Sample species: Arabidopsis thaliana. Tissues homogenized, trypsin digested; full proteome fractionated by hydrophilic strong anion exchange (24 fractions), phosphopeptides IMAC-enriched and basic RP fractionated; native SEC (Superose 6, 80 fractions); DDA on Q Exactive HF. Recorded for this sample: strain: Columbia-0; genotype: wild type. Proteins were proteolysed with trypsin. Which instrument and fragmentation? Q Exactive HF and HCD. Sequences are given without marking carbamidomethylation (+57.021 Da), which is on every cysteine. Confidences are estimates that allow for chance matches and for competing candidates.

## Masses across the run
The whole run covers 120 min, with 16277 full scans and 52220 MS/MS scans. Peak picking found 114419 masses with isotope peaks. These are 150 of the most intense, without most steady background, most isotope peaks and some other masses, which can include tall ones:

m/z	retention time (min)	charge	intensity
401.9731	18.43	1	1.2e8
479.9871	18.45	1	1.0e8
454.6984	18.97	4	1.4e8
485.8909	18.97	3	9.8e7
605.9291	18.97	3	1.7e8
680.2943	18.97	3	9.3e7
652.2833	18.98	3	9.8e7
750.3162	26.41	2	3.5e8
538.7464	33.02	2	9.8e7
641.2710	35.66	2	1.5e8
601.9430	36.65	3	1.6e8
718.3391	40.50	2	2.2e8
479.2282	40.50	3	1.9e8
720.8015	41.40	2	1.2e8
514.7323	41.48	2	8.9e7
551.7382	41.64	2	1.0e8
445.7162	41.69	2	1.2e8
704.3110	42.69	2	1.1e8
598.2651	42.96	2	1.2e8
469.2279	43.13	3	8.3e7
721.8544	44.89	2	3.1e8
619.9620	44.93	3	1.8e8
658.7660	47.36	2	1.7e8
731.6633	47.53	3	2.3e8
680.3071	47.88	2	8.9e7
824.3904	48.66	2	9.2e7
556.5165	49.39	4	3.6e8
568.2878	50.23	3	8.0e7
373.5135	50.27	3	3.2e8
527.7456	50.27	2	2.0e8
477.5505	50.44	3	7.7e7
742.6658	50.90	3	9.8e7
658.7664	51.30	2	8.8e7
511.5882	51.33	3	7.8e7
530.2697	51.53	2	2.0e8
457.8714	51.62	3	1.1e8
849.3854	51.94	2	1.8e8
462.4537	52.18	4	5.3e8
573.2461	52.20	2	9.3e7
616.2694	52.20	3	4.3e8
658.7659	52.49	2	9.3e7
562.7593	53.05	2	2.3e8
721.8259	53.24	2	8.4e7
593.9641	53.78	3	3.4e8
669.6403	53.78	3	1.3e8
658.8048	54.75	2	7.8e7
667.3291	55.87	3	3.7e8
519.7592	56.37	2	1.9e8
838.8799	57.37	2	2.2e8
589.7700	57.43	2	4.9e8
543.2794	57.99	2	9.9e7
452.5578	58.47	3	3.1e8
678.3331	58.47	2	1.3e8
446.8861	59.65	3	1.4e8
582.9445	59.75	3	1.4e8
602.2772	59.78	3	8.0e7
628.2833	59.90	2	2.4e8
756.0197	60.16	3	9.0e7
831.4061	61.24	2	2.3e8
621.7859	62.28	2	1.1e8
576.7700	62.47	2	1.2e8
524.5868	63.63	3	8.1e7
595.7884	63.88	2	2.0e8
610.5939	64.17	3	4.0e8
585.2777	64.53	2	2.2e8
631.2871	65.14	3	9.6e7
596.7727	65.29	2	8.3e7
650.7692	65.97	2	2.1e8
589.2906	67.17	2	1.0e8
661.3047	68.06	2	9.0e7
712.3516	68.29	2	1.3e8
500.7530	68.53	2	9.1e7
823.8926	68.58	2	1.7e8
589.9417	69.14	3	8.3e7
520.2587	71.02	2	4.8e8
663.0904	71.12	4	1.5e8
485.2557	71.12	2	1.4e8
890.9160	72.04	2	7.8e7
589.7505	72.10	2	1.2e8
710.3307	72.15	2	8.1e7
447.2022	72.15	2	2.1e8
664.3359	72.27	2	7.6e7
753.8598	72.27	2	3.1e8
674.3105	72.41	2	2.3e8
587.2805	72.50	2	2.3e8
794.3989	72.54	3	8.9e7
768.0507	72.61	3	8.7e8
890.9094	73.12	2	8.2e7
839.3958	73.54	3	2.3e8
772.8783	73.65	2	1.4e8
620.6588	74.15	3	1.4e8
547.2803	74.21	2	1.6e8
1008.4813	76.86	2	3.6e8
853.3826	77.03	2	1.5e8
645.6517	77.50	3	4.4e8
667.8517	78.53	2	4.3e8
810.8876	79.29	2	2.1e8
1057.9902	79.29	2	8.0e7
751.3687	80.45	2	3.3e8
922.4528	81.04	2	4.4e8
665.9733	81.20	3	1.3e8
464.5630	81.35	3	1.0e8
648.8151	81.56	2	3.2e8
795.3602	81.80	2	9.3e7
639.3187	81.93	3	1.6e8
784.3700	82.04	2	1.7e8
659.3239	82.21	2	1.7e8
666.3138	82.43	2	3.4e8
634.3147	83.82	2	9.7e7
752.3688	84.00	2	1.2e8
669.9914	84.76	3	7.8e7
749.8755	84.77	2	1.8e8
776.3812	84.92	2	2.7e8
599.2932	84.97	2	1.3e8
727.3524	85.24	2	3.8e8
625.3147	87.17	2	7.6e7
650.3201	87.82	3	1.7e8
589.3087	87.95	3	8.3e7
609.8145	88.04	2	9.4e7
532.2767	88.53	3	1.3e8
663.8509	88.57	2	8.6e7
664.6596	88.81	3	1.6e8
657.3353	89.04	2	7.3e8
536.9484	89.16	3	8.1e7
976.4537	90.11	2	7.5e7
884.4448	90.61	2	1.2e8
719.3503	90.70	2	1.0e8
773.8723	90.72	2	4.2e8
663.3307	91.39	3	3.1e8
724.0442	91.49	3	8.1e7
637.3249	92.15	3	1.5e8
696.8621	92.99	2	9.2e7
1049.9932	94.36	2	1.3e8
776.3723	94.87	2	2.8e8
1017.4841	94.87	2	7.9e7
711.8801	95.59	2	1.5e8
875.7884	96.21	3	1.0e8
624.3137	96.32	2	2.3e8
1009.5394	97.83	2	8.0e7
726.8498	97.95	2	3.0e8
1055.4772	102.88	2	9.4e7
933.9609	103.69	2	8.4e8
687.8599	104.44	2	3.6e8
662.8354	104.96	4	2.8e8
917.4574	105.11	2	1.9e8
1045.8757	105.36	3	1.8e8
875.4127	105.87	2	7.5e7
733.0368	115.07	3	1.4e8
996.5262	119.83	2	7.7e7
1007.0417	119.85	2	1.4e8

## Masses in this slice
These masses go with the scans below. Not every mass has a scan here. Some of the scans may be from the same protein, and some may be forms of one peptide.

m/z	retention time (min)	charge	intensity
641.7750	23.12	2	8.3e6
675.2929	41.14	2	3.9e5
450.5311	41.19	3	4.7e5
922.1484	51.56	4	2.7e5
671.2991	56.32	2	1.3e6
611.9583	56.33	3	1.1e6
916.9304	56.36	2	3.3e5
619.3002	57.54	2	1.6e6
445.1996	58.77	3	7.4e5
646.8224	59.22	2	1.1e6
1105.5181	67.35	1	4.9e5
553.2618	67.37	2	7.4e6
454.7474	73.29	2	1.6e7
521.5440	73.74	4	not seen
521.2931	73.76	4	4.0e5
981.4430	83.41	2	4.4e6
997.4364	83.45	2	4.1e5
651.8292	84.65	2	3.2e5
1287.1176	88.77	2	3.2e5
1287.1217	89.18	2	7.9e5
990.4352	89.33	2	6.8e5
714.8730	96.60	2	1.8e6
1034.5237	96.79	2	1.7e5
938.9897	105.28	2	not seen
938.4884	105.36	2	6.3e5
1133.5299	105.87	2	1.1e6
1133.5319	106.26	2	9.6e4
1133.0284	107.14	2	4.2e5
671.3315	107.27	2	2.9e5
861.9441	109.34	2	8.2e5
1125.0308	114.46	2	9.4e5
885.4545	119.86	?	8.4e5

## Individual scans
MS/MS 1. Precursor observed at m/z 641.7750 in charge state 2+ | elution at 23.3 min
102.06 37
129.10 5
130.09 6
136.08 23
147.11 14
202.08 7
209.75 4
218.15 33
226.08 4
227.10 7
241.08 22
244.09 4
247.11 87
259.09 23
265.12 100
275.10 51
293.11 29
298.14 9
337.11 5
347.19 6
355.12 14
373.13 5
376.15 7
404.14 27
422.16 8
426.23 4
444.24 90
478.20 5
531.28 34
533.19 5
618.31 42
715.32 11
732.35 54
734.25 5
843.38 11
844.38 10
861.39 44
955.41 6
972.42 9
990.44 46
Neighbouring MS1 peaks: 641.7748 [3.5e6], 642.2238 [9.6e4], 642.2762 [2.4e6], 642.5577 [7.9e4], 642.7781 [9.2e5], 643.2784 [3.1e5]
Peptide: EYEENSSPEAK (confidence 99%)
Protein: 5'-deoxynucleotidase (AXX17_At2g19460, A0A178VVU6)
Ion assignments: a1+ (102.06), y1-H2O+ (129.10), y1-NH3+ (130.09), Imm-Y (136.08), y1+ (147.11), internal-NS (202.08), y2+ (218.15), internal-EN-H2O (226.08), internal-PE (227.10), internal-EE-H2O (241.08), internal-EN (244.09), internal-EE (259.09), a2+ (265.12), b2-H2O+ (275.10), b2+ (293.11), internal-PEA (298.14), y3+ (347.19), internal-EEN-H2O (355.12), internal-EEN (373.13), b3-H2O+ (404.14), b3+ (422.16), y4-H2O+ (426.23), y4+ (444.24), y5+ (531.28), b4-H2O+ (533.19), y6+ (618.31), y7-NH3+ (715.32), y7+ (732.35), y8-H2O+ (843.38), y8-NH3+ (844.38), y8+ (861.39), y9-H2O+ (972.42), y9+ (990.44)

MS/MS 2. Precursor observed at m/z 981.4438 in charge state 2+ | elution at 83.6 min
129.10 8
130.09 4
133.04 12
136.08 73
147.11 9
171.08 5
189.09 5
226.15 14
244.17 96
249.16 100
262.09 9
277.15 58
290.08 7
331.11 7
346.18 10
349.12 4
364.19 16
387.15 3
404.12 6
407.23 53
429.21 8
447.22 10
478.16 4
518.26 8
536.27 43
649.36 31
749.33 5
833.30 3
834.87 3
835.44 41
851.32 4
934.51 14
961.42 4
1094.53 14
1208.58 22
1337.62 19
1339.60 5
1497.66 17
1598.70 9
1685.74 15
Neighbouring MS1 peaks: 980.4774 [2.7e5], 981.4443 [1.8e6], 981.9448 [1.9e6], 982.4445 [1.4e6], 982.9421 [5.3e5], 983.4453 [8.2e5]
Peptide: YLSTCENCVWIEYPK (confidence 99%)
Protein: Aldehyde oxidase GLOX1 (GLOX1, Q9FYG4)
Ion assignments: y1-H2O+ (129.10), y1-NH3+ (130.09), Imm-C(cam) (133.04), Imm-Y (136.08), y1+ (147.11), internal-ST-H2O (171.08), internal-ST (189.09), y2-H2O+ (226.15), y2+ (244.17), a2+ (249.16), internal-TC (262.09), b2+ (277.15), internal-CE (290.08), internal-STC-H2O (331.11), b3-H2O+ (346.18), internal-STC (349.12), b3+ (364.19), internal-CEN (404.12), y3+ (407.23), internal-WIE (429.21), b4-H2O+ (447.22), internal-STCE (478.16), y4-H2O+ (518.26), y4+ (536.27), y5+ (649.36), y11++ (749.33), y6+ (835.44), b7-NH3+ (851.32), y7+ (934.51), y8+ (1094.53), y9+ (1208.58), y10+ (1337.62), y11+ (1497.66), y12+ (1598.70), y13+ (1685.74)

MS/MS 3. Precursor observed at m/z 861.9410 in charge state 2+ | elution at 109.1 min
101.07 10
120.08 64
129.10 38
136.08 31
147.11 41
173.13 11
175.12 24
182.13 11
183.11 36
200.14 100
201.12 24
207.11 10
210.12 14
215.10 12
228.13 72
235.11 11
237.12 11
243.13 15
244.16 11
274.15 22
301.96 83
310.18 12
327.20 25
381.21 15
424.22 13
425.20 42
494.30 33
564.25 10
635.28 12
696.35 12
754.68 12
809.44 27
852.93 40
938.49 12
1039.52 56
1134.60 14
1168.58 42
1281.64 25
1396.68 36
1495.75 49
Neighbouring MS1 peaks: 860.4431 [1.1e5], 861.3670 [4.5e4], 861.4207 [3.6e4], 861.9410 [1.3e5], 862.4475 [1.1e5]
Peptide: QVVDLETELSDLSFK (confidence 99%)
Protein: Uncharacterized protein (AXX17_At5g04650, A0A178UAC7)
Ion assignments: a1+ (101.07), Imm-F (120.08), y1-H2O+ (129.10), y1+ (147.11), internal-LS-CO (173.13), internal-LS-H2O (183.11), a2+ (200.14), internal-LS (201.12), internal-SF-CO (207.11), b2-H2O+ (210.12), internal-VD (215.10), b2+ (228.13), internal-SF (235.11), internal-LE (243.13), b3-NH3+ (310.18), b3+ (327.20), y3+ (381.21), b4-H2O+ (424.22), b4-NH3+ (425.20), y4+ (494.30), y6+ (696.35), y7+ (809.44), prec-H2O++ (852.93), y8+ (938.49), y9+ (1039.52), y10+ (1168.58), y11+ (1281.64), y12+ (1396.68), y13+ (1495.75)

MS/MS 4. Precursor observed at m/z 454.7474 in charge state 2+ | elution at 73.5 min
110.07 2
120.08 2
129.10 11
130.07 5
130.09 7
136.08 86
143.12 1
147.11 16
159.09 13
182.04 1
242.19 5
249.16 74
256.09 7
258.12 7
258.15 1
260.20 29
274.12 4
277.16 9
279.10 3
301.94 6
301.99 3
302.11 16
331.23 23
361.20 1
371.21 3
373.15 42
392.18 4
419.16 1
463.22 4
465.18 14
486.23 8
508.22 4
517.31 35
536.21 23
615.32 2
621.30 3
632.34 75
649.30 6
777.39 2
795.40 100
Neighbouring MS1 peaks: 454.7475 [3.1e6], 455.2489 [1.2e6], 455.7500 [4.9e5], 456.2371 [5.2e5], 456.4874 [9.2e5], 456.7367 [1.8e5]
Peptide: IYDWALK (confidence 99%)
Protein: Aldehyde oxidase GLOX1 (GLOX1, Q9FYG4)
Ion assignments: y1-H2O+ (129.10), y1-NH3+ (130.09), Imm-Y (136.08), y1+ (147.11), Imm-W (159.09), y2-H2O+ (242.19), a2+ (249.16), y2+ (260.20), internal-DW-CO (274.12), b2+ (277.16), internal-YD (279.10), internal-DW (302.11), y3+ (331.23), internal-WAL (371.21), internal-DWA (373.15), b3+ (392.18), internal-YDW (465.18), internal-DWAL (486.23), y4+ (517.31), internal-YDWA (536.21), y5-NH3+ (615.32), a5+ (621.30), y5+ (632.34), b5+ (649.30), y6-H2O+ (777.39), y6+ (795.40)

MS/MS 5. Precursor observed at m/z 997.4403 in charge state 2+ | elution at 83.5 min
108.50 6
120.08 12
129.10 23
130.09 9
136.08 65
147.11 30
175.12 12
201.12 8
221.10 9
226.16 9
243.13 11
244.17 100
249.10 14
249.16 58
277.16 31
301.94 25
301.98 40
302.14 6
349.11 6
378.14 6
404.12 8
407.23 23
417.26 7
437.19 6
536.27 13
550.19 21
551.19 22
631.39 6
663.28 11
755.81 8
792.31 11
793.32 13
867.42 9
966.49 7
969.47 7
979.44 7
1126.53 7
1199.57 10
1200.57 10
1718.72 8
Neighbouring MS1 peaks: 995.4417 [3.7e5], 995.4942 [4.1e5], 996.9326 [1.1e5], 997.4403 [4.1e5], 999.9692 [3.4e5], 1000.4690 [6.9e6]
Compared with scan 2, the neutral mass is about 31.99 Da heavier. The peaks in common include scan 2's b2+, y1+, y2+, y3+ and y4+. Shifted by that mass: scan 2's y6+ to 867.42, y7+ to 966.49, y8+ to 1126.53.
Peptide: YLSTCENCVW(diox)IEYPK (confidence 90%)
Protein: Aldehyde oxidase GLOX1 (GLOX1, Q9FYG4)
Ion assignments: y1-H2O+ (129.10), y1-NH3+ (130.09), Imm-Y (136.08), y1+ (147.11), internal-LS (201.12), internal-IE (243.13), y2+ (244.17), a2+ (249.16), b2+ (277.16), internal-CEN (404.12), y3+ (407.23), y4+ (536.27), y6+ (867.42), y7+ (966.49), y8+ (1126.53)

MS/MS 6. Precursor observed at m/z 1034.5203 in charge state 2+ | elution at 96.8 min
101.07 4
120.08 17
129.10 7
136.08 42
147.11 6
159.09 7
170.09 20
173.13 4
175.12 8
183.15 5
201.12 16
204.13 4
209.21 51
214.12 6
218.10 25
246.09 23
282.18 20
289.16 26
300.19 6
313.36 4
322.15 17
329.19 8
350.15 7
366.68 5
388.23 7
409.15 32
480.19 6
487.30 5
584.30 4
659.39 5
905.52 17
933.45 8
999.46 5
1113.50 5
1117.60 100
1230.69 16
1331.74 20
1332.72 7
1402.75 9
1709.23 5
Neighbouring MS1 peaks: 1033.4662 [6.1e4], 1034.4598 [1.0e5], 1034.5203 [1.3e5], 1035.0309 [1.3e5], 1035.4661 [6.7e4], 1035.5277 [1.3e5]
Peptide: WYSTQATLPDGTFIVVGGR (confidence 90%)
Protein: Aldehyde oxidase GLOX1 (GLOX1, Q9FYG4)
Ion assignments: Imm-Q (101.07), Imm-F (120.08), Imm-Y (136.08), Imm-W (159.09), y1+ (175.12), internal-VGG (214.12), y3+ (289.16), a2+ (322.15), b2+ (350.15), y4+ (388.23), y5+ (487.30), y9+ (905.52), b8-H2O+ (933.45), y11+ (1117.60), y12+ (1230.69), y13+ (1331.74), y14+ (1402.75)

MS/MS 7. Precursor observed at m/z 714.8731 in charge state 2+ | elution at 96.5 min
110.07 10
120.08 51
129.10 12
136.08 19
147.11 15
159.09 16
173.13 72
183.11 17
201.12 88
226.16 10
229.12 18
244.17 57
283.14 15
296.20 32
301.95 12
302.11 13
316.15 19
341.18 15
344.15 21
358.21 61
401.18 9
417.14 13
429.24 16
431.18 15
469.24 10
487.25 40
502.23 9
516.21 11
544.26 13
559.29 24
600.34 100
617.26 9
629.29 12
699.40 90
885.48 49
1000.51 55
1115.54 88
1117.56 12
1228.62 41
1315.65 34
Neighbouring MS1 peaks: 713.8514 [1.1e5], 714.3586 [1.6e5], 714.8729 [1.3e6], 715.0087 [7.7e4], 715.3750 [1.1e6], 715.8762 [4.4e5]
Peptide: LSLDDWVLENPK (confidence 99%)
Protein: Probable aminotransferase ACS10 (ACS10, Q9LQ10)
Ion assignments: y1-H2O+ (129.10), y1+ (147.11), Imm-W (159.09), a2+ (173.13), b2-H2O+ (183.11), b2+ (201.12), y2-H2O+ (226.16), internal-LD (229.12), y2+ (244.17), b3-H2O+ (296.20), internal-DW (302.11), internal-SLD (316.15), y3-NH3+ (341.18), internal-LDD (344.15), y3+ (358.21), internal-DWV (401.18), internal-DDW (417.14), b4+ (429.24), internal-SLDD (431.18), y4-H2O+ (469.24), y4+ (487.25), internal-DDWV (516.21), b5+ (544.26), y5+ (600.34), y6+ (699.40), y7+ (885.48), y8+ (1000.51), y9+ (1115.54), y10+ (1228.62), y11+ (1315.65)

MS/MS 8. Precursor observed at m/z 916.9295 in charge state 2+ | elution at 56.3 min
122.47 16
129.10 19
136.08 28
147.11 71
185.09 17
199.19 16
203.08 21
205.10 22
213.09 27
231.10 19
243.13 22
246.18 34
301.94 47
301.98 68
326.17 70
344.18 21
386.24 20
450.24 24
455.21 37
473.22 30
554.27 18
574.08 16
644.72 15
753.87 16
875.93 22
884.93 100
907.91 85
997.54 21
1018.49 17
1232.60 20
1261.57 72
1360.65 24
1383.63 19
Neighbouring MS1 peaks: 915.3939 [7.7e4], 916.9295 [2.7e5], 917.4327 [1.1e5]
Peptide: ETLEVEDHTSLEGM(ox)VK (confidence 90%)
Protein: Aldehyde oxidase GLOX1 (GLOX1, Q9FYG4)
Ion assignments: y1-H2O+ (129.10), y1+ (147.11), b2-H2O+ (213.09), b2+ (231.10), internal-LE (243.13), y2+ (246.18), b3-H2O+ (326.17), b3+ (344.18), y4-CH4SO+ (386.24), y4+ (450.24), b4-H2O+ (455.21), b4+ (473.22), prec-CH4SO++ (884.93), y11+ (1261.57), y12+ (1360.65), b12+ (1383.63)

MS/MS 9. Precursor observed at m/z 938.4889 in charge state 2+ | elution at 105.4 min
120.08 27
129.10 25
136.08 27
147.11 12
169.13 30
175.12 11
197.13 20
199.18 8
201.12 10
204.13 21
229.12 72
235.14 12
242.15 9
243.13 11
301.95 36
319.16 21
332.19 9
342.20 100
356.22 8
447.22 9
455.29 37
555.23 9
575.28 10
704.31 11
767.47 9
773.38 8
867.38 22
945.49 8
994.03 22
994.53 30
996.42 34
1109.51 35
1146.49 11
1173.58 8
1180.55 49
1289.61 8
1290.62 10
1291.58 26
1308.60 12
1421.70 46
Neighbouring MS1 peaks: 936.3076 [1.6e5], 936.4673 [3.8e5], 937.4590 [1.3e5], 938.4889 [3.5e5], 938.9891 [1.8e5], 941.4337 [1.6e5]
Peptide: VELILQALEYEQDQGK (confidence 99%)
Protein: 5'-deoxynucleotidase (AXX17_At2g19460, A0A178VVU6)
Ion assignments: y1-H2O+ (129.10), Imm-Y (136.08), y1+ (147.11), a2+ (201.12), y2+ (204.13), b2+ (229.12), internal-LQ (242.15), internal-EL (243.13), y3+ (332.19), b3+ (342.20), internal-ELI (356.22), y4+ (447.22), b4+ (455.29), y5+ (575.28), b7+ (767.47), y7+ (867.38), y8+ (996.42), y9+ (1109.51), y10+ (1180.55), y11-NH3+ (1291.58), y11+ (1308.60), y12+ (1421.70)

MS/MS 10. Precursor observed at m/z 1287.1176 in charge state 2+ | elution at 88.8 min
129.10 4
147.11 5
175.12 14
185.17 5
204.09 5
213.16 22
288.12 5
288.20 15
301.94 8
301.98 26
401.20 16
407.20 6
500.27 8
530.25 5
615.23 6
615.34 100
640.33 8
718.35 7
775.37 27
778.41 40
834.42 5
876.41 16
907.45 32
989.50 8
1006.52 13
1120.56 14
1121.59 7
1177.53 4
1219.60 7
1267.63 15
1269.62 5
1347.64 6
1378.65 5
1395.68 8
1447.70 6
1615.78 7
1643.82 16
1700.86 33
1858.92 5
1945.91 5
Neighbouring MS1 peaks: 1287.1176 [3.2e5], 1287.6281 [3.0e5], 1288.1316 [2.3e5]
Peptide: VLVGGSNTNN(deam)GYQFNVEYPTELR isolated at M+1 (confidence 75%) / VLVGGSNTN(deam)NGYQFNVEYPTELR isolated at M+1 (confidence 10%)
Protein: Aldehyde oxidase GLOX1 (GLOX1, Q9FYG4)
Ion assignments (first sequence): y1+ (175.12), a2+ (185.17), b2+ (213.16), y2+ (288.20), y5+ (615.34), y6+ (778.41), y7+ (907.45), y8-NH3+ (989.50), y8+ (1006.52), y9+ (1120.56), y10+ (1267.63), y11-NH3+ (1378.65), y11+ (1395.68), y13+ (1615.78), y16+ (1945.91)

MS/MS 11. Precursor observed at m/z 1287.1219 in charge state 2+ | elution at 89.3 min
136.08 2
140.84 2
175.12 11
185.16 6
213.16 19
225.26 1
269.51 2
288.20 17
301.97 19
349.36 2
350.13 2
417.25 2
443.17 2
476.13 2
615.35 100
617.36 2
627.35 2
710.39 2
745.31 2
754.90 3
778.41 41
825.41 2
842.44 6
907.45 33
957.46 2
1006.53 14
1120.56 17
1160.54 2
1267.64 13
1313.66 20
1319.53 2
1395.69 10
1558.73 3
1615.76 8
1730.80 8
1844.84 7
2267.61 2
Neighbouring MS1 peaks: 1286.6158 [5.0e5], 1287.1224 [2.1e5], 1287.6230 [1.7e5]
Peptide: VLVGGSNTNN(deam)GYQFNVEYPTELR isolated at M+1 (confidence 90%)
Protein: Aldehyde oxidase GLOX1 (GLOX1, Q9FYG4)
Ion assignments: Imm-Y (136.08), y1+ (175.12), a2+ (185.16), b2+ (213.16), y2+ (288.20), y3+ (417.25), y5+ (615.35), b7+ (627.35), b8-H2O+ (710.39), y6+ (778.41), b9-NH3+ (825.41), b9+ (842.44), y7+ (907.45), b10+ (957.46), y9+ (1120.56), y10+ (1267.64), y11+ (1395.69), y13+ (1615.76), y14+ (1730.80), y15+ (1844.84)

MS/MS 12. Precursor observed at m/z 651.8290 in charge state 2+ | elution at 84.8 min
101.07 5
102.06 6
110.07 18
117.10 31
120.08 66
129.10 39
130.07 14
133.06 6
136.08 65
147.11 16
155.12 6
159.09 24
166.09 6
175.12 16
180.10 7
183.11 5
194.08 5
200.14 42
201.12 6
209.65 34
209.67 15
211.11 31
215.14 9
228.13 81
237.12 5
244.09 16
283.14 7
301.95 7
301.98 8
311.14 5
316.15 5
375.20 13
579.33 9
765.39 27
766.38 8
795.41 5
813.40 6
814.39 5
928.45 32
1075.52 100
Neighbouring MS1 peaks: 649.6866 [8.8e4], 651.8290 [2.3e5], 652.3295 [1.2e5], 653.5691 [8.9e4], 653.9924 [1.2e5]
Peptide: VQFYDATIW(kyn)R (confidence 85%)
Protein: Aldehyde oxidase GLOX1 (GLOX1, Q9FYG4)
Ion assignments: Imm-Q (101.07), Imm-F (120.08), Imm-Y (136.08), Imm-W (159.09), y1+ (175.12), a2+ (200.14), b2-NH3+ (211.11), internal-TI (215.14), b2+ (228.13), internal-FY-CO (283.14), internal-FY (311.14), b3+ (375.20), y4+ (579.33), y6+ (765.39), y7+ (928.45), y8+ (1075.52)

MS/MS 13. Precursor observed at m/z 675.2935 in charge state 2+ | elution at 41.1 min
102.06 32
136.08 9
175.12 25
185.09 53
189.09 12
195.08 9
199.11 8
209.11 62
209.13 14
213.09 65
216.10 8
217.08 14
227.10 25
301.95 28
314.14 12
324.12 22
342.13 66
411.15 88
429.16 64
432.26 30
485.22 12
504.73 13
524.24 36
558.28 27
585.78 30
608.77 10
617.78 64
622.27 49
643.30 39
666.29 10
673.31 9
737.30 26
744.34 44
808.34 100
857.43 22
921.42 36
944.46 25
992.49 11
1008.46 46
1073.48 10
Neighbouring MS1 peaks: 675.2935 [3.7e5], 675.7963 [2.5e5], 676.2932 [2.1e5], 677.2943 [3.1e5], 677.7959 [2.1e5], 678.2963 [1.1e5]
Peptide: DPESIADHM(ox)YR (confidence 99%)
Protein: 5'-deoxynucleotidase (AXX17_At2g19460, A0A178VVU6)
Ion assignments: Imm-E (102.06), Imm-Y (136.08), y1+ (175.12), a2+ (185.09), internal-ES-CO (189.09), b2-H2O+ (195.08), internal-PE-CO (199.11), b2+ (213.09), internal-ES (217.08), internal-PE (227.10), a3+ (314.14), b3-H2O+ (324.12), b3+ (342.13), b4-H2O+ (411.15), b4+ (429.16), y3+ (485.22), y8++ (504.73), b5-H2O+ (524.24), y4-CH4SO+ (558.28), y10-CH4SO++ (585.78), y10-H2O++ (608.77), y10++ (617.78), y4+ (622.27), prec-CH4SO++ (643.30), prec-H2O++ (666.29), y5+ (737.30), y6-CH4SO+ (744.34), y6+ (808.34), y7-CH4SO+ (857.43), y7+ (921.42), y8-CH4SO+ (944.46), y8+ (1008.46)

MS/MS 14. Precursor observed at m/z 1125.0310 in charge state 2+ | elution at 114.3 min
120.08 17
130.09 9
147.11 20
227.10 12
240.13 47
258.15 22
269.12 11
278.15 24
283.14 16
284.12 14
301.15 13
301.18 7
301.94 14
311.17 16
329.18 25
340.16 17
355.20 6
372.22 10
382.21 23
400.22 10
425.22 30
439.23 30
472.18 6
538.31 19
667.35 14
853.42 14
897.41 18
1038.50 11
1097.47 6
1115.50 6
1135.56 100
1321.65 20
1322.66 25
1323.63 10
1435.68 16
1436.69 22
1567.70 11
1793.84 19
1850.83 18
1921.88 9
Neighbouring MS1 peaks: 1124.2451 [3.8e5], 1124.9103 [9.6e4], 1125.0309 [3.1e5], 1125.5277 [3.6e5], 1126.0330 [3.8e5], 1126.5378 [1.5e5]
Peptide: GTVAAGPEMNWPGQWELFMK (confidence 99%)
Protein: Aldehyde oxidase GLOX1 (GLOX1, Q9FYG4)
Ion assignments: Imm-F (120.08), y1-NH3+ (130.09), y1+ (147.11), internal-PE (227.10), b3-H2O+ (240.13), b3+ (258.15), y2+ (278.15), internal-PGQ (283.14), internal-GPE (284.12), a4+ (301.18), b4-H2O+ (311.17), b4+ (329.18), a5+ (372.22), b5-H2O+ (382.21), b5+ (400.22), y3+ (425.22), b6-H2O+ (439.23), internal-PEMN (472.18), y4+ (538.31), y5+ (667.35), y6+ (853.42), y8+ (1038.50), b11-NH3+ (1097.47), y9+ (1135.56), y10+ (1321.65), y10+ M+1 (1322.66), y11+ (1435.68), y11+ M+1 (1436.69)

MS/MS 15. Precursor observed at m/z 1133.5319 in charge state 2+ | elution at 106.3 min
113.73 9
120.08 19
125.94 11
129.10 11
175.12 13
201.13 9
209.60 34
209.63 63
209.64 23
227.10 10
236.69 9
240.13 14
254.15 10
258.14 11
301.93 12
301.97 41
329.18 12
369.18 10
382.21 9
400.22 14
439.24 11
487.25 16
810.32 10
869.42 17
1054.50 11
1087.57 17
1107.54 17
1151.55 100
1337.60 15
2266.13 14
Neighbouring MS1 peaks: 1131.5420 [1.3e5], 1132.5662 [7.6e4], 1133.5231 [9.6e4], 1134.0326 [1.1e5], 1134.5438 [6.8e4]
Peptide: GTVAAGPEMNWPGQWELFM(ox)K isolated at M+1 (confidence 75%) / GTVAAGPEMNWPGQW(ox)ELFMK isolated at M+1 (confidence 15%)
Too few site-determining ions to place the modification firmly.
Protein: Aldehyde oxidase GLOX1 (GLOX1, Q9FYG4)
Ion assignments (first sequence): Imm-F (120.08), y1-H2O+ (129.10), b3-H2O+ (240.13), b3+ (258.14), b4+ (329.18), b5-H2O+ (382.21), b5+ (400.22), y6+ (869.42), y8+ (1054.50), y9+ (1151.55)

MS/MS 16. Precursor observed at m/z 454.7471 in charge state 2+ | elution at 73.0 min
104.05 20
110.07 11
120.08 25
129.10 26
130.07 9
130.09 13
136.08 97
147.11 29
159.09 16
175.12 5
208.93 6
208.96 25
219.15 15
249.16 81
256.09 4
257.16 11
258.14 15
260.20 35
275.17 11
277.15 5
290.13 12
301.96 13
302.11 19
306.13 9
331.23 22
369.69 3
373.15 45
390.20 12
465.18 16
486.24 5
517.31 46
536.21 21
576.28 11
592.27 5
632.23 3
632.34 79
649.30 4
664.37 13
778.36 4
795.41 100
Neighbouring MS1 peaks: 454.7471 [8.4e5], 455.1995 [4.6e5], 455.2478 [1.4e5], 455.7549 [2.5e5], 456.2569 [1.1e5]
Same precursor as scan 4. Shared peaks include scan 4's b2+, b5+, y1+, y2+, y3+, y4+, y5+ and y6+.
Peptide: IYDWALK (confidence 99%)
Protein: Aldehyde oxidase GLOX1 (GLOX1, Q9FYG4)
Ion assignments: y1-H2O+ (129.10), y1-NH3+ (130.09), Imm-Y (136.08), y1+ (147.11), Imm-W (159.09), a2+ (249.16), y2+ (260.20), b2+ (277.15), internal-DW (302.11), y3+ (331.23), internal-DWA (373.15), internal-YDW (465.18), internal-DWAL (486.24), y4+ (517.31), internal-YDWA (536.21), y5+ (632.34), b5+ (649.30), y6+ (795.41)

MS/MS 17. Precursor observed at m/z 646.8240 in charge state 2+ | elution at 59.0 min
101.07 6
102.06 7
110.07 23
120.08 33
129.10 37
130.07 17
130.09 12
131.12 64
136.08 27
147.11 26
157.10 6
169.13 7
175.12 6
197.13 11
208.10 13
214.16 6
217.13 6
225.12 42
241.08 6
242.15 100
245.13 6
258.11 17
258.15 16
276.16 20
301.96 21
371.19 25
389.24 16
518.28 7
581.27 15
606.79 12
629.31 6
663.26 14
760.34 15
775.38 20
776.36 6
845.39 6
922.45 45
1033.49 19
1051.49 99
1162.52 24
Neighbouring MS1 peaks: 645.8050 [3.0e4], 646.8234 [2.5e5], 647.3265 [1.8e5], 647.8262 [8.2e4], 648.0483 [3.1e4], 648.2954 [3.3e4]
Peptide: LQEFEQEIEK (confidence 99%)
Protein: Uncharacterized protein (AXX17_At5g04650, A0A178UAC7)
Ion assignments: Imm-Q (101.07), Imm-E (102.06), Imm-F (120.08), y1-H2O+ (129.10), y1-NH3+ (130.09), y1+ (147.11), a2+ (214.16), b2-NH3+ (225.12), b2+ (242.15), internal-QE (258.11), y2-H2O+ (258.15), y2+ (276.16), b3+ (371.19), y3+ (389.24), y4+ (518.28), y9-H2O++ (581.27), y5-NH3+ (629.31), y6+ (775.38), y7+ (922.45), y8-H2O+ (1033.49), y8+ (1051.49), y9-NH3+ (1162.52)

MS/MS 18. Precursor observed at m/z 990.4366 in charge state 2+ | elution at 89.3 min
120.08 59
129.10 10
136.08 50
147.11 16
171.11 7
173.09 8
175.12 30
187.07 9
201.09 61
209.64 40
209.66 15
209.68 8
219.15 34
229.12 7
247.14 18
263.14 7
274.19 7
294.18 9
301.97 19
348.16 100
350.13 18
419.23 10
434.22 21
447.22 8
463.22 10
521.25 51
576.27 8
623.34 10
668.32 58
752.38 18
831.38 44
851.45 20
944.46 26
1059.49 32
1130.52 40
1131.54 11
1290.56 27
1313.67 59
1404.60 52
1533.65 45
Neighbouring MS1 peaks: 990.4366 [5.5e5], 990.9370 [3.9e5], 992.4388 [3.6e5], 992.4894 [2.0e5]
Peptide: AEFVENCADLYFSCVR (confidence 99%)
Protein: Protein SPIRRIG (SPI, F4HZB2)
Ion assignments: Imm-F (120.08), Imm-Y (136.08), a2+ (173.09), y1+ (175.12), internal-AD (187.07), b2+ (201.09), internal-FV-CO (219.15), internal-VE (229.12), internal-FV (247.14), y2+ (274.19), b3+ (348.16), a4+ (419.23), y3+ (434.22), b4+ (447.22), internal-ADLY (463.22), y4+ (521.25), b5+ (576.27), y5+ (668.32), y6+ (831.38), y7+ (944.46), y8+ (1059.49), y9+ (1130.52), y10+ (1290.56), y11+ (1404.60), y12+ (1533.65)

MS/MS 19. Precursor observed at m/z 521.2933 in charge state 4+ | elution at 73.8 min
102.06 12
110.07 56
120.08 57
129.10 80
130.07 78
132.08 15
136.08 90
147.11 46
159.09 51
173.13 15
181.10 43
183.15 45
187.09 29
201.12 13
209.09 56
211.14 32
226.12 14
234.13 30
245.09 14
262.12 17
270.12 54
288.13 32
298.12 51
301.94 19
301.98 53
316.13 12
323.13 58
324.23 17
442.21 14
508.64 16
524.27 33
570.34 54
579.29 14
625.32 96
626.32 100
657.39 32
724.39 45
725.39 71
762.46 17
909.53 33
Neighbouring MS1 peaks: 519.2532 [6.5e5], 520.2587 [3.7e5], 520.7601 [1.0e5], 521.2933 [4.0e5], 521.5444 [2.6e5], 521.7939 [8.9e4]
Peptide: EPNFAPLLYKPNKPLGQR (confidence 60%)
Protein: Aldehyde oxidase GLOX1 (GLOX1, Q9FYG4), if the peptide is right
Ion assignments: a1+ (102.06), Imm-F (120.08), Imm-Y (136.08), b2-H2O+ (209.09), b3-H2O+ (323.13), internal-PLL (324.23), y13+++ (508.64), y5+ (570.34), y11++ (657.39), y13++ (762.46), y8+ (909.53)

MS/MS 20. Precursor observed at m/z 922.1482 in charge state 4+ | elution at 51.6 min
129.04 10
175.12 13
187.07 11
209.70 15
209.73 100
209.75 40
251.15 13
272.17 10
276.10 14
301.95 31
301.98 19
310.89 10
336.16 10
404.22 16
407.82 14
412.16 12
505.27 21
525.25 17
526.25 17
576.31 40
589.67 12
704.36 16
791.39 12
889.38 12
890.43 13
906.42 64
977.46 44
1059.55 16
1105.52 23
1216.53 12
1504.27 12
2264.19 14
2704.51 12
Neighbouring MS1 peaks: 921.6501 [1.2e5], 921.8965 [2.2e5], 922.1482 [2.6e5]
Peptide: none found

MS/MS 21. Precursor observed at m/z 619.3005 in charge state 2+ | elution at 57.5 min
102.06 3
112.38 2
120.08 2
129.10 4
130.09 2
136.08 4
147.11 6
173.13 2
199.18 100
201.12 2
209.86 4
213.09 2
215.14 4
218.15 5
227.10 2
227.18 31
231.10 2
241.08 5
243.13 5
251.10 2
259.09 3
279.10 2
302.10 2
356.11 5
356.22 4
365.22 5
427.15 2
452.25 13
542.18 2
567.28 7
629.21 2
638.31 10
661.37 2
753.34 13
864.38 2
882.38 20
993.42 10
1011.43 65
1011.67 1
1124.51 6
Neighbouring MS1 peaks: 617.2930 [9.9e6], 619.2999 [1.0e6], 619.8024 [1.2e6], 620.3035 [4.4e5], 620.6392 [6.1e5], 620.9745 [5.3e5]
Peptide: LIEEDADSFAK (confidence 99%)
Protein: Protein NETWORKED 4B (NET4B, Q84VY2) (or a close relative)
Ion assignments: Imm-E (102.06), Imm-F (120.08), y1-H2O+ (129.10), y1-NH3+ (130.09), y1+ (147.11), a2+ (199.18), y2-NH3+ (201.12), internal-IE-CO (215.14), y2+ (218.15), b2+ (227.18), internal-EE-CO (231.10), internal-EE-H2O (241.08), internal-IE (243.13), internal-EE (259.09), internal-DAD (302.10), b3+ (356.22), y3+ (365.22), y4+ (452.25), y5+ (567.28), y6+ (638.31), y7+ (753.34), y8+ (882.38), y9-H2O+ (993.42), y9+ (1011.43), y10+ (1124.51)

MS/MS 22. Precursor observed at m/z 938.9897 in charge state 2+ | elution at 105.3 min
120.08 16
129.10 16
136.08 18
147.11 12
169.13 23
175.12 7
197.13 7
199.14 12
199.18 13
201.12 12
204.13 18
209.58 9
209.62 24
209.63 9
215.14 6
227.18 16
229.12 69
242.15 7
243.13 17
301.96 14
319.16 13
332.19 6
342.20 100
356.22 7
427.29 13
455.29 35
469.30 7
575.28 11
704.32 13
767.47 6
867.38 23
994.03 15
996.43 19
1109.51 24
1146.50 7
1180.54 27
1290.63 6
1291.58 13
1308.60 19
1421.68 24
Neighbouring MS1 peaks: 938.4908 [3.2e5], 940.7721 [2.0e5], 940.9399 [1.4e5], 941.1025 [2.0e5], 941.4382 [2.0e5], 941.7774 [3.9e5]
Peptide: VELILQALEYEQDQGK isolated at M+1 (confidence 99%)
Protein: 5'-deoxynucleotidase (AXX17_At2g19460, A0A178VVU6)
Ion assignments: y1-H2O+ (129.10), Imm-Y (136.08), y1+ (147.11), internal-LI-CO (199.18), a2+ (201.12), y2+ (204.13), internal-EL-CO (215.14), internal-LI (227.18), b2+ (229.12), internal-LQ (242.15), internal-EL (243.13), y3+ (332.19), b3+ (342.20), internal-ELI (356.22), a4+ (427.29), b4+ (455.29), internal-ELIL (469.30), y5+ (575.28), y6+ (704.32), b7+ (767.47), y7+ (867.38), y8+ (996.43), y9+ (1109.51), y10+ (1180.54), y11-NH3+ (1291.58), y11+ (1308.60), y12+ (1421.68)

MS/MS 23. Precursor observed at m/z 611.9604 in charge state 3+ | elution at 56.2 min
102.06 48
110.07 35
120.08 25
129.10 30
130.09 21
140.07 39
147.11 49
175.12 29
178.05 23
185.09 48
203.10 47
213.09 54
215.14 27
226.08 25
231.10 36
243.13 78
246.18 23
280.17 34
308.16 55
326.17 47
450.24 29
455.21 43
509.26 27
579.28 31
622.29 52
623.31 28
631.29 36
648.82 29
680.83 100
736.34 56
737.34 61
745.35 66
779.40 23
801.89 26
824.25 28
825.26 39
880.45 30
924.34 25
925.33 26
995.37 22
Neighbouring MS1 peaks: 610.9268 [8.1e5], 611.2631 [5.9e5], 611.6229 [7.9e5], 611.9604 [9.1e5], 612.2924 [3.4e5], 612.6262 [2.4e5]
Peptide: ETLEVEDHTSLEGM(ox)VK isolated at M+1 (confidence 99%)
Protein: Aldehyde oxidase GLOX1 (GLOX1, Q9FYG4)
Ion assignments: a1+ (102.06), Imm-H (110.07), y1-H2O+ (129.10), y1-NH3+ (130.09), y1+ (147.11), a2+ (203.10), b2-H2O+ (213.09), internal-TL (215.14), b2+ (231.10), internal-LE (243.13), y2+ (246.18), b3-H2O+ (326.17), y4+ (450.24), b4-H2O+ (455.21), y9++ (509.26), y5+ (579.28), y11++ (631.29), y12-CH4SO++ (648.82), y12++ (680.83), y13-H2O++ (736.34), y13++ (745.35), y7+ (779.40), y14++ (801.89), y8+ (880.45)

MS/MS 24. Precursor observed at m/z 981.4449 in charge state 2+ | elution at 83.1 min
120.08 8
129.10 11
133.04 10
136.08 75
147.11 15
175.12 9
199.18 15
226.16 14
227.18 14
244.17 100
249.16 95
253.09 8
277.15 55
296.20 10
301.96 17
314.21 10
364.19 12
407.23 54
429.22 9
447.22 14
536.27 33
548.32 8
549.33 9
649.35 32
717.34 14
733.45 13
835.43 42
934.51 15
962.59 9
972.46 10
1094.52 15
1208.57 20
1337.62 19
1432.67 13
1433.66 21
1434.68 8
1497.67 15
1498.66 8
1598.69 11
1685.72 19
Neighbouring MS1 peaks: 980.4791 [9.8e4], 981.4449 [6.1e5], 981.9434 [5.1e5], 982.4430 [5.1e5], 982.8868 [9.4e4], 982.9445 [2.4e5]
The same precursor as scan 2. Recurring here: that scan's y5+, y6+, y7+, y8+, y9+, y10+, y12+ and y13+.
Peptide: YLSTCENCVWIEYPK (confidence 99%)
Protein: Aldehyde oxidase GLOX1 (GLOX1, Q9FYG4)
Ion assignments: y1-H2O+ (129.10), Imm-C(cam) (133.04), Imm-Y (136.08), y1+ (147.11), y2-H2O+ (226.16), y2+ (244.17), a2+ (249.16), b2+ (277.15), b3+ (364.19), y3+ (407.23), b4-H2O+ (447.22), y4+ (536.27), y5+ (649.35), y6+ (835.43), y7+ (934.51), y8+ (1094.52), y9+ (1208.57), y10+ (1337.62), y12+ (1598.69), y13+ (1685.72)

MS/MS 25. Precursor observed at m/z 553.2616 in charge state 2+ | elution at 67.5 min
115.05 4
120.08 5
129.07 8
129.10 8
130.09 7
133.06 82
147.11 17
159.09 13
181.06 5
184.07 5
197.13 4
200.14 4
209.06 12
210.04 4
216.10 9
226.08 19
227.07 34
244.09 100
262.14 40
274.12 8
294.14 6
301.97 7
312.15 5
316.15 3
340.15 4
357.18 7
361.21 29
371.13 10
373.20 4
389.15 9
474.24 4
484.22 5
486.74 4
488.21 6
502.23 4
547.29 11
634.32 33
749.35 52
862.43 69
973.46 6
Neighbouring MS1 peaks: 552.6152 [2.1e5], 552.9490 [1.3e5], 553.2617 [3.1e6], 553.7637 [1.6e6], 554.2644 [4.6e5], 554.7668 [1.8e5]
Peptide: DQLDSWVDK (confidence 99%)
Protein: 26S proteasome non-ATPase regulatory subunit 13 homolog A (RPN9A, Q8RWF0) (or a close relative)
Ion assignments: y1-H2O+ (129.10), y1-NH3+ (130.09), y1+ (147.11), Imm-W (159.09), a2+ (216.10), b2-H2O+ (226.08), b2-NH3+ (227.07), b2+ (244.09), y2+ (262.14), internal-SW (274.12), internal-LDS (316.15), b3-NH3+ (340.15), b3+ (357.18), y3+ (361.21), internal-DSW-H2O (371.13), internal-DSW (389.15), y8-H2O++ (486.74), internal-DSWV (488.21), internal-LDSW (502.23), y4+ (547.29), y5+ (634.32), y6+ (749.35), y7+ (862.43), y8-NH3+ (973.46)

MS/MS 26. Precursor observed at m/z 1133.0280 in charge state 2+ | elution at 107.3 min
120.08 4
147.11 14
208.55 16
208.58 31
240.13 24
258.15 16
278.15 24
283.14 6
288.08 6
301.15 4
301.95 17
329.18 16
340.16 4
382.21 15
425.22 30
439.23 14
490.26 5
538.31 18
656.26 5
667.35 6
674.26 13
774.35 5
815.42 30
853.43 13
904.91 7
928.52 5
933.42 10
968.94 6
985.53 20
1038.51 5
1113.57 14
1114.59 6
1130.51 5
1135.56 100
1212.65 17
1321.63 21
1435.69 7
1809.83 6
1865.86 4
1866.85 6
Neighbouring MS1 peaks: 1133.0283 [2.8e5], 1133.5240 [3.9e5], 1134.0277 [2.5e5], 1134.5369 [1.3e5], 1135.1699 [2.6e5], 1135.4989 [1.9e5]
Relative to scan 14, this peptide measures about 15.99 Da heavier. Shared peaks include that scan's y3+, y4+, y5+, y6+, y8+, y9+, y10+ and y11+.
Peptide: GTVAAGPEM(ox)NWPGQWELFMK (confidence 99%)
Protein: Aldehyde oxidase GLOX1 (GLOX1, Q9FYG4)
Ion assignments: Imm-F (120.08), y1+ (147.11), b3-H2O+ (240.13), b3+ (258.15), y2+ (278.15), internal-PGQ (283.14), b4+ (329.18), b5-H2O+ (382.21), y3+ (425.22), b6-H2O+ (439.23), y4+ (538.31), y5+ (667.35), internal-PEM(ox)NW (674.26), y6+ (853.43), y14++ (904.91), y15++ (933.42), y16++ (968.94), y8+ (1038.51), b11+ (1130.51), y9+ (1135.56), y10+ (1321.63), y11+ (1435.69)

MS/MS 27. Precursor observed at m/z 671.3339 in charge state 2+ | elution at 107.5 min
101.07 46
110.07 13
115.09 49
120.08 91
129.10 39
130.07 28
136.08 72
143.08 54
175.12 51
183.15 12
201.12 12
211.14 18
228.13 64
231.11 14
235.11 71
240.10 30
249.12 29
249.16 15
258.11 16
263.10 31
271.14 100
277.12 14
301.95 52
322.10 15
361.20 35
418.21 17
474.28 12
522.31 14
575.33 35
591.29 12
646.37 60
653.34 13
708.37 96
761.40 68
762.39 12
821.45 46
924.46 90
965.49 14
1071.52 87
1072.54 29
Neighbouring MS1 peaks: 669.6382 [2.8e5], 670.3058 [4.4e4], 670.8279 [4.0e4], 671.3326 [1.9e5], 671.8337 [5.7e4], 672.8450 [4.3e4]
Peptide: (carb)-VQFYDATIWR (confidence 90%)
Protein: Aldehyde oxidase GLOX1 (GLOX1, Q9FYG4)
Ion assignments: Imm-Q (101.07), a1+ (115.09), Imm-F (120.08), Imm-Y (136.08), b1+ (143.08), y1+ (175.12), b2+ (271.14), y2+ (361.20), b3+ (418.21), y3+ (474.28), y4+ (575.33), y9-H2O++ (591.29), y5+ (646.37), y6+ (761.40), y7+ (924.46), y8+ (1071.52)

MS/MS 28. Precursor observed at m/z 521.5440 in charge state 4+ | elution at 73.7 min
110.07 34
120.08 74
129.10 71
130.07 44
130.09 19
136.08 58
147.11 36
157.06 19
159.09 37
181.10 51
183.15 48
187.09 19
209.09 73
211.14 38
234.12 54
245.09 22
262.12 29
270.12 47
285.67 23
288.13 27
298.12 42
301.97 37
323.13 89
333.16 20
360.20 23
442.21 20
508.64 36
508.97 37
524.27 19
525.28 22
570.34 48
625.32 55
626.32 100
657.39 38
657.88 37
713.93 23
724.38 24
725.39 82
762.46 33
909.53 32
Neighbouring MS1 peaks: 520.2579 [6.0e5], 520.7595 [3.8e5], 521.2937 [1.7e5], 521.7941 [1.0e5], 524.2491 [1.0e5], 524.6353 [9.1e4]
Peptide: EPNFAPLLYKPNKPLGQR isolated at M+1 (confidence 90%)
Protein: Aldehyde oxidase GLOX1 (GLOX1, Q9FYG4)
Ion assignments: Imm-F (120.08), Imm-Y (136.08), b2-H2O+ (209.09), y5++ (285.67), b3-H2O+ (323.13), internal-NFA (333.16), y3+ (360.20), y13+++ (508.64), y13+++ M+1 (508.97), y5+ (570.34), y11++ (657.39), y12++ (713.93), y13++ (762.46), y8+ (909.53)

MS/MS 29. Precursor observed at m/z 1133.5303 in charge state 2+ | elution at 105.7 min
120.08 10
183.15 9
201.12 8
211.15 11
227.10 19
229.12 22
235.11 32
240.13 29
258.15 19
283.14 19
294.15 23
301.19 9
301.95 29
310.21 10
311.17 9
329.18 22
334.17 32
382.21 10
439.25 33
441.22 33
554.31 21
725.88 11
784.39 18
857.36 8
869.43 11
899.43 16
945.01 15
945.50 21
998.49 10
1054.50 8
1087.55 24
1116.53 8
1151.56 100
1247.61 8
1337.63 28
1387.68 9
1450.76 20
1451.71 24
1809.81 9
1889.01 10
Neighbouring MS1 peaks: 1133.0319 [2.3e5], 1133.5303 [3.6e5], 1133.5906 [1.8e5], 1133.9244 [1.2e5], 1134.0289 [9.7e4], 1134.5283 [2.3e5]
Peptide: GTVAAGPEMNWPGQWELFM(ox)K isolated at M+1 (confidence 70%) / GTVAAGPEMN(deam)WPGQWELFM(ox)K (confidence 15%)
Either deamidation, or the instrument picked a heavier isotope.
Protein: Aldehyde oxidase GLOX1 (GLOX1, Q9FYG4)
Ion assignments (first sequence): Imm-F (120.08), internal-TV (201.12), internal-PE (227.10), b3-H2O+ (240.13), b3+ (258.15), internal-PGQ (283.14), y2+ (294.15), a4+ (301.19), b4-H2O+ (311.17), b4+ (329.18), b5-H2O+ (382.21), y3+ (441.22), y4+ (554.31), y6+ (869.43), y8+ (1054.50), y9+ (1151.56), y10+ (1337.63), y11-CH4SO+ (1387.68)

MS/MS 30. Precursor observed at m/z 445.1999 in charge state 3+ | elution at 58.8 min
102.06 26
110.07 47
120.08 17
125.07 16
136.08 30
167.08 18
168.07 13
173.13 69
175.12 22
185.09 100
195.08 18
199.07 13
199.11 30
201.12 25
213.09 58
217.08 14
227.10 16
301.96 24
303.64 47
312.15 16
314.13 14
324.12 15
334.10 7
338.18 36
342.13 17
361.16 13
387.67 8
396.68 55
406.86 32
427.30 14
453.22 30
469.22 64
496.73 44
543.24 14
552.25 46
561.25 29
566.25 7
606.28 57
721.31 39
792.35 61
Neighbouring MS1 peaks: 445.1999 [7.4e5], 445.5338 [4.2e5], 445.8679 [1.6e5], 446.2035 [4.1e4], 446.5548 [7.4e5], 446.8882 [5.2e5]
Against scan 13, this peptide measures about 15.99 Da lighter. The peaks in common include that scan's b2+, b3+ and y1+. Shifted by that mass, divided by the ion's charge: that scan's y3+ to 469.22, y4+ to 606.28, y5+ to 721.31, y6+ to 792.35, y8++ to 496.73.
Peptide: DPESIADHMYR (confidence 99%)
Protein: 5'-deoxynucleotidase (AXX17_At2g19460, A0A178VVU6)
Ion assignments: Imm-E (102.06), Imm-H (110.07), Imm-Y (136.08), internal-SI-CO (173.13), y1+ (175.12), a2+ (185.09), b2-H2O+ (195.08), internal-ES-H2O (199.07), internal-PE-CO (199.11), internal-SI (201.12), b2+ (213.09), internal-ES (217.08), internal-PE (227.10), y4++ (303.64), a3+ (314.13), b3-H2O+ (324.12), y2+ (338.18), b3+ (342.13), y5++ (361.16), y6-H2O++ (387.67), y6++ (396.68), y10+++ (406.86), y7++ (453.22), y3+ (469.22), y8++ (496.73), y9-H2O++ (552.25), y9++ (561.25), y4+ (606.28), y5+ (721.31), y6+ (792.35)

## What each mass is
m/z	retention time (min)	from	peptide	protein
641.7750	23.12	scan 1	EYEENSSPEAK	5'-deoxynucleotidase (A0A178VVU6)
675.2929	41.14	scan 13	DPESIADHM(ox)YR	5'-deoxynucleotidase (A0A178VVU6)
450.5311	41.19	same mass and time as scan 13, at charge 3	DPESIADHM(ox)YR	5'-deoxynucleotidase (A0A178VVU6)
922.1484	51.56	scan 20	not assigned	-
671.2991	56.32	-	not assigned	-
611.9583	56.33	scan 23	ETLEVEDHTSLEGM(ox)VK isolated at M+1	GLOX1
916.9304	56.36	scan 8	ETLEVEDHTSLEGM(ox)VK	GLOX1
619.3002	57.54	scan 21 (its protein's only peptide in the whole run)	LIEEDADSFAK	NET4B (or a close relative) (rests on one peptide)
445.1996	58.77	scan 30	DPESIADHMYR	5'-deoxynucleotidase (A0A178VVU6)
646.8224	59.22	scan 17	LQEFEQEIEK	Uncharacterized protein (A0A178UAC7)
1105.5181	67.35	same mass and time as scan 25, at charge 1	DQLDSWVDK	RPN9A (or a close relative)
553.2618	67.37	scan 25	DQLDSWVDK	RPN9A (or a close relative)
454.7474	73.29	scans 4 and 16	IYDWALK	GLOX1
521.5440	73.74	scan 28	EPNFAPLLYKPNKPLGQR isolated at M+1	GLOX1
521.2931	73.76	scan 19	EPNFAPLLYKPNKPLGQR (uncertain)	GLOX1, if the peptide is right
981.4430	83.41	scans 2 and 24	YLSTCENCVWIEYPK	GLOX1
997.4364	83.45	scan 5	YLSTCENCVW(diox)IEYPK	GLOX1
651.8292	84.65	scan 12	VQFYDATIW(kyn)R	GLOX1
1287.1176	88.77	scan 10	VLVGGSNTNN(deam)GYQFNVEYPTELR isolated at M+1 (uncertain)	GLOX1
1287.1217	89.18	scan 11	VLVGGSNTNN(deam)GYQFNVEYPTELR isolated at M+1	GLOX1
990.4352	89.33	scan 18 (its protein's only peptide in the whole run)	AEFVENCADLYFSCVR	SPI (rests on one peptide)
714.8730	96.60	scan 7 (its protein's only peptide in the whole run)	LSLDDWVLENPK	ACS10 (rests on one peptide)
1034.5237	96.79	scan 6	WYSTQATLPDGTFIVVGGR	GLOX1
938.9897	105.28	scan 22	VELILQALEYEQDQGK isolated at M+1	5'-deoxynucleotidase (A0A178VVU6)
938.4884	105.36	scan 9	VELILQALEYEQDQGK	5'-deoxynucleotidase (A0A178VVU6)
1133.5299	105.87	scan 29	GTVAAGPEMNWPGQWELFM(ox)K isolated at M+1 (uncertain)	GLOX1
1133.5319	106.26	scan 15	GTVAAGPEMNWPGQWELFM(ox)K isolated at M+1 (site uncertain)	GLOX1
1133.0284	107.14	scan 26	GTVAAGPEM(ox)NWPGQWELFMK	GLOX1
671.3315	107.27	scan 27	(carb)-VQFYDATIWR	GLOX1
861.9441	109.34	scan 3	QVVDLETELSDLSFK	Uncharacterized protein (A0A178UAC7)
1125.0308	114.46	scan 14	GTVAAGPEMNWPGQWELFMK	GLOX1
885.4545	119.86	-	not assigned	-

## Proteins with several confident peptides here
- Scans 1, 9, 13, 22 and 30: 3 peptides of 5'-deoxynucleotidase (AXX17_At2g19460, A0A178VVU6). These scans cover residues 104-114, 191-201 and 209-224 of its 257 residues.
- Scans 2, 4, 5, 6, 8, 10, 11, 12, 14, 15, 16, 23, 24, 26, 27, 28 and 29: 8 peptides of Aldehyde oxidase GLOX1 (GLOX1, Q9FYG4). These scans cover residues 47-62, 84-103, 121-130, 205-219, 226-244, 367-373, 427-444 and 469-491 of its 615 residues. Scan 19 may belong here too.
- Scans 3 and 17: 2 peptides of Uncharacterized protein (AXX17_At5g04650, A0A178UAC7). These scans cover residues 121-130 and 178-192 of its 434 residues.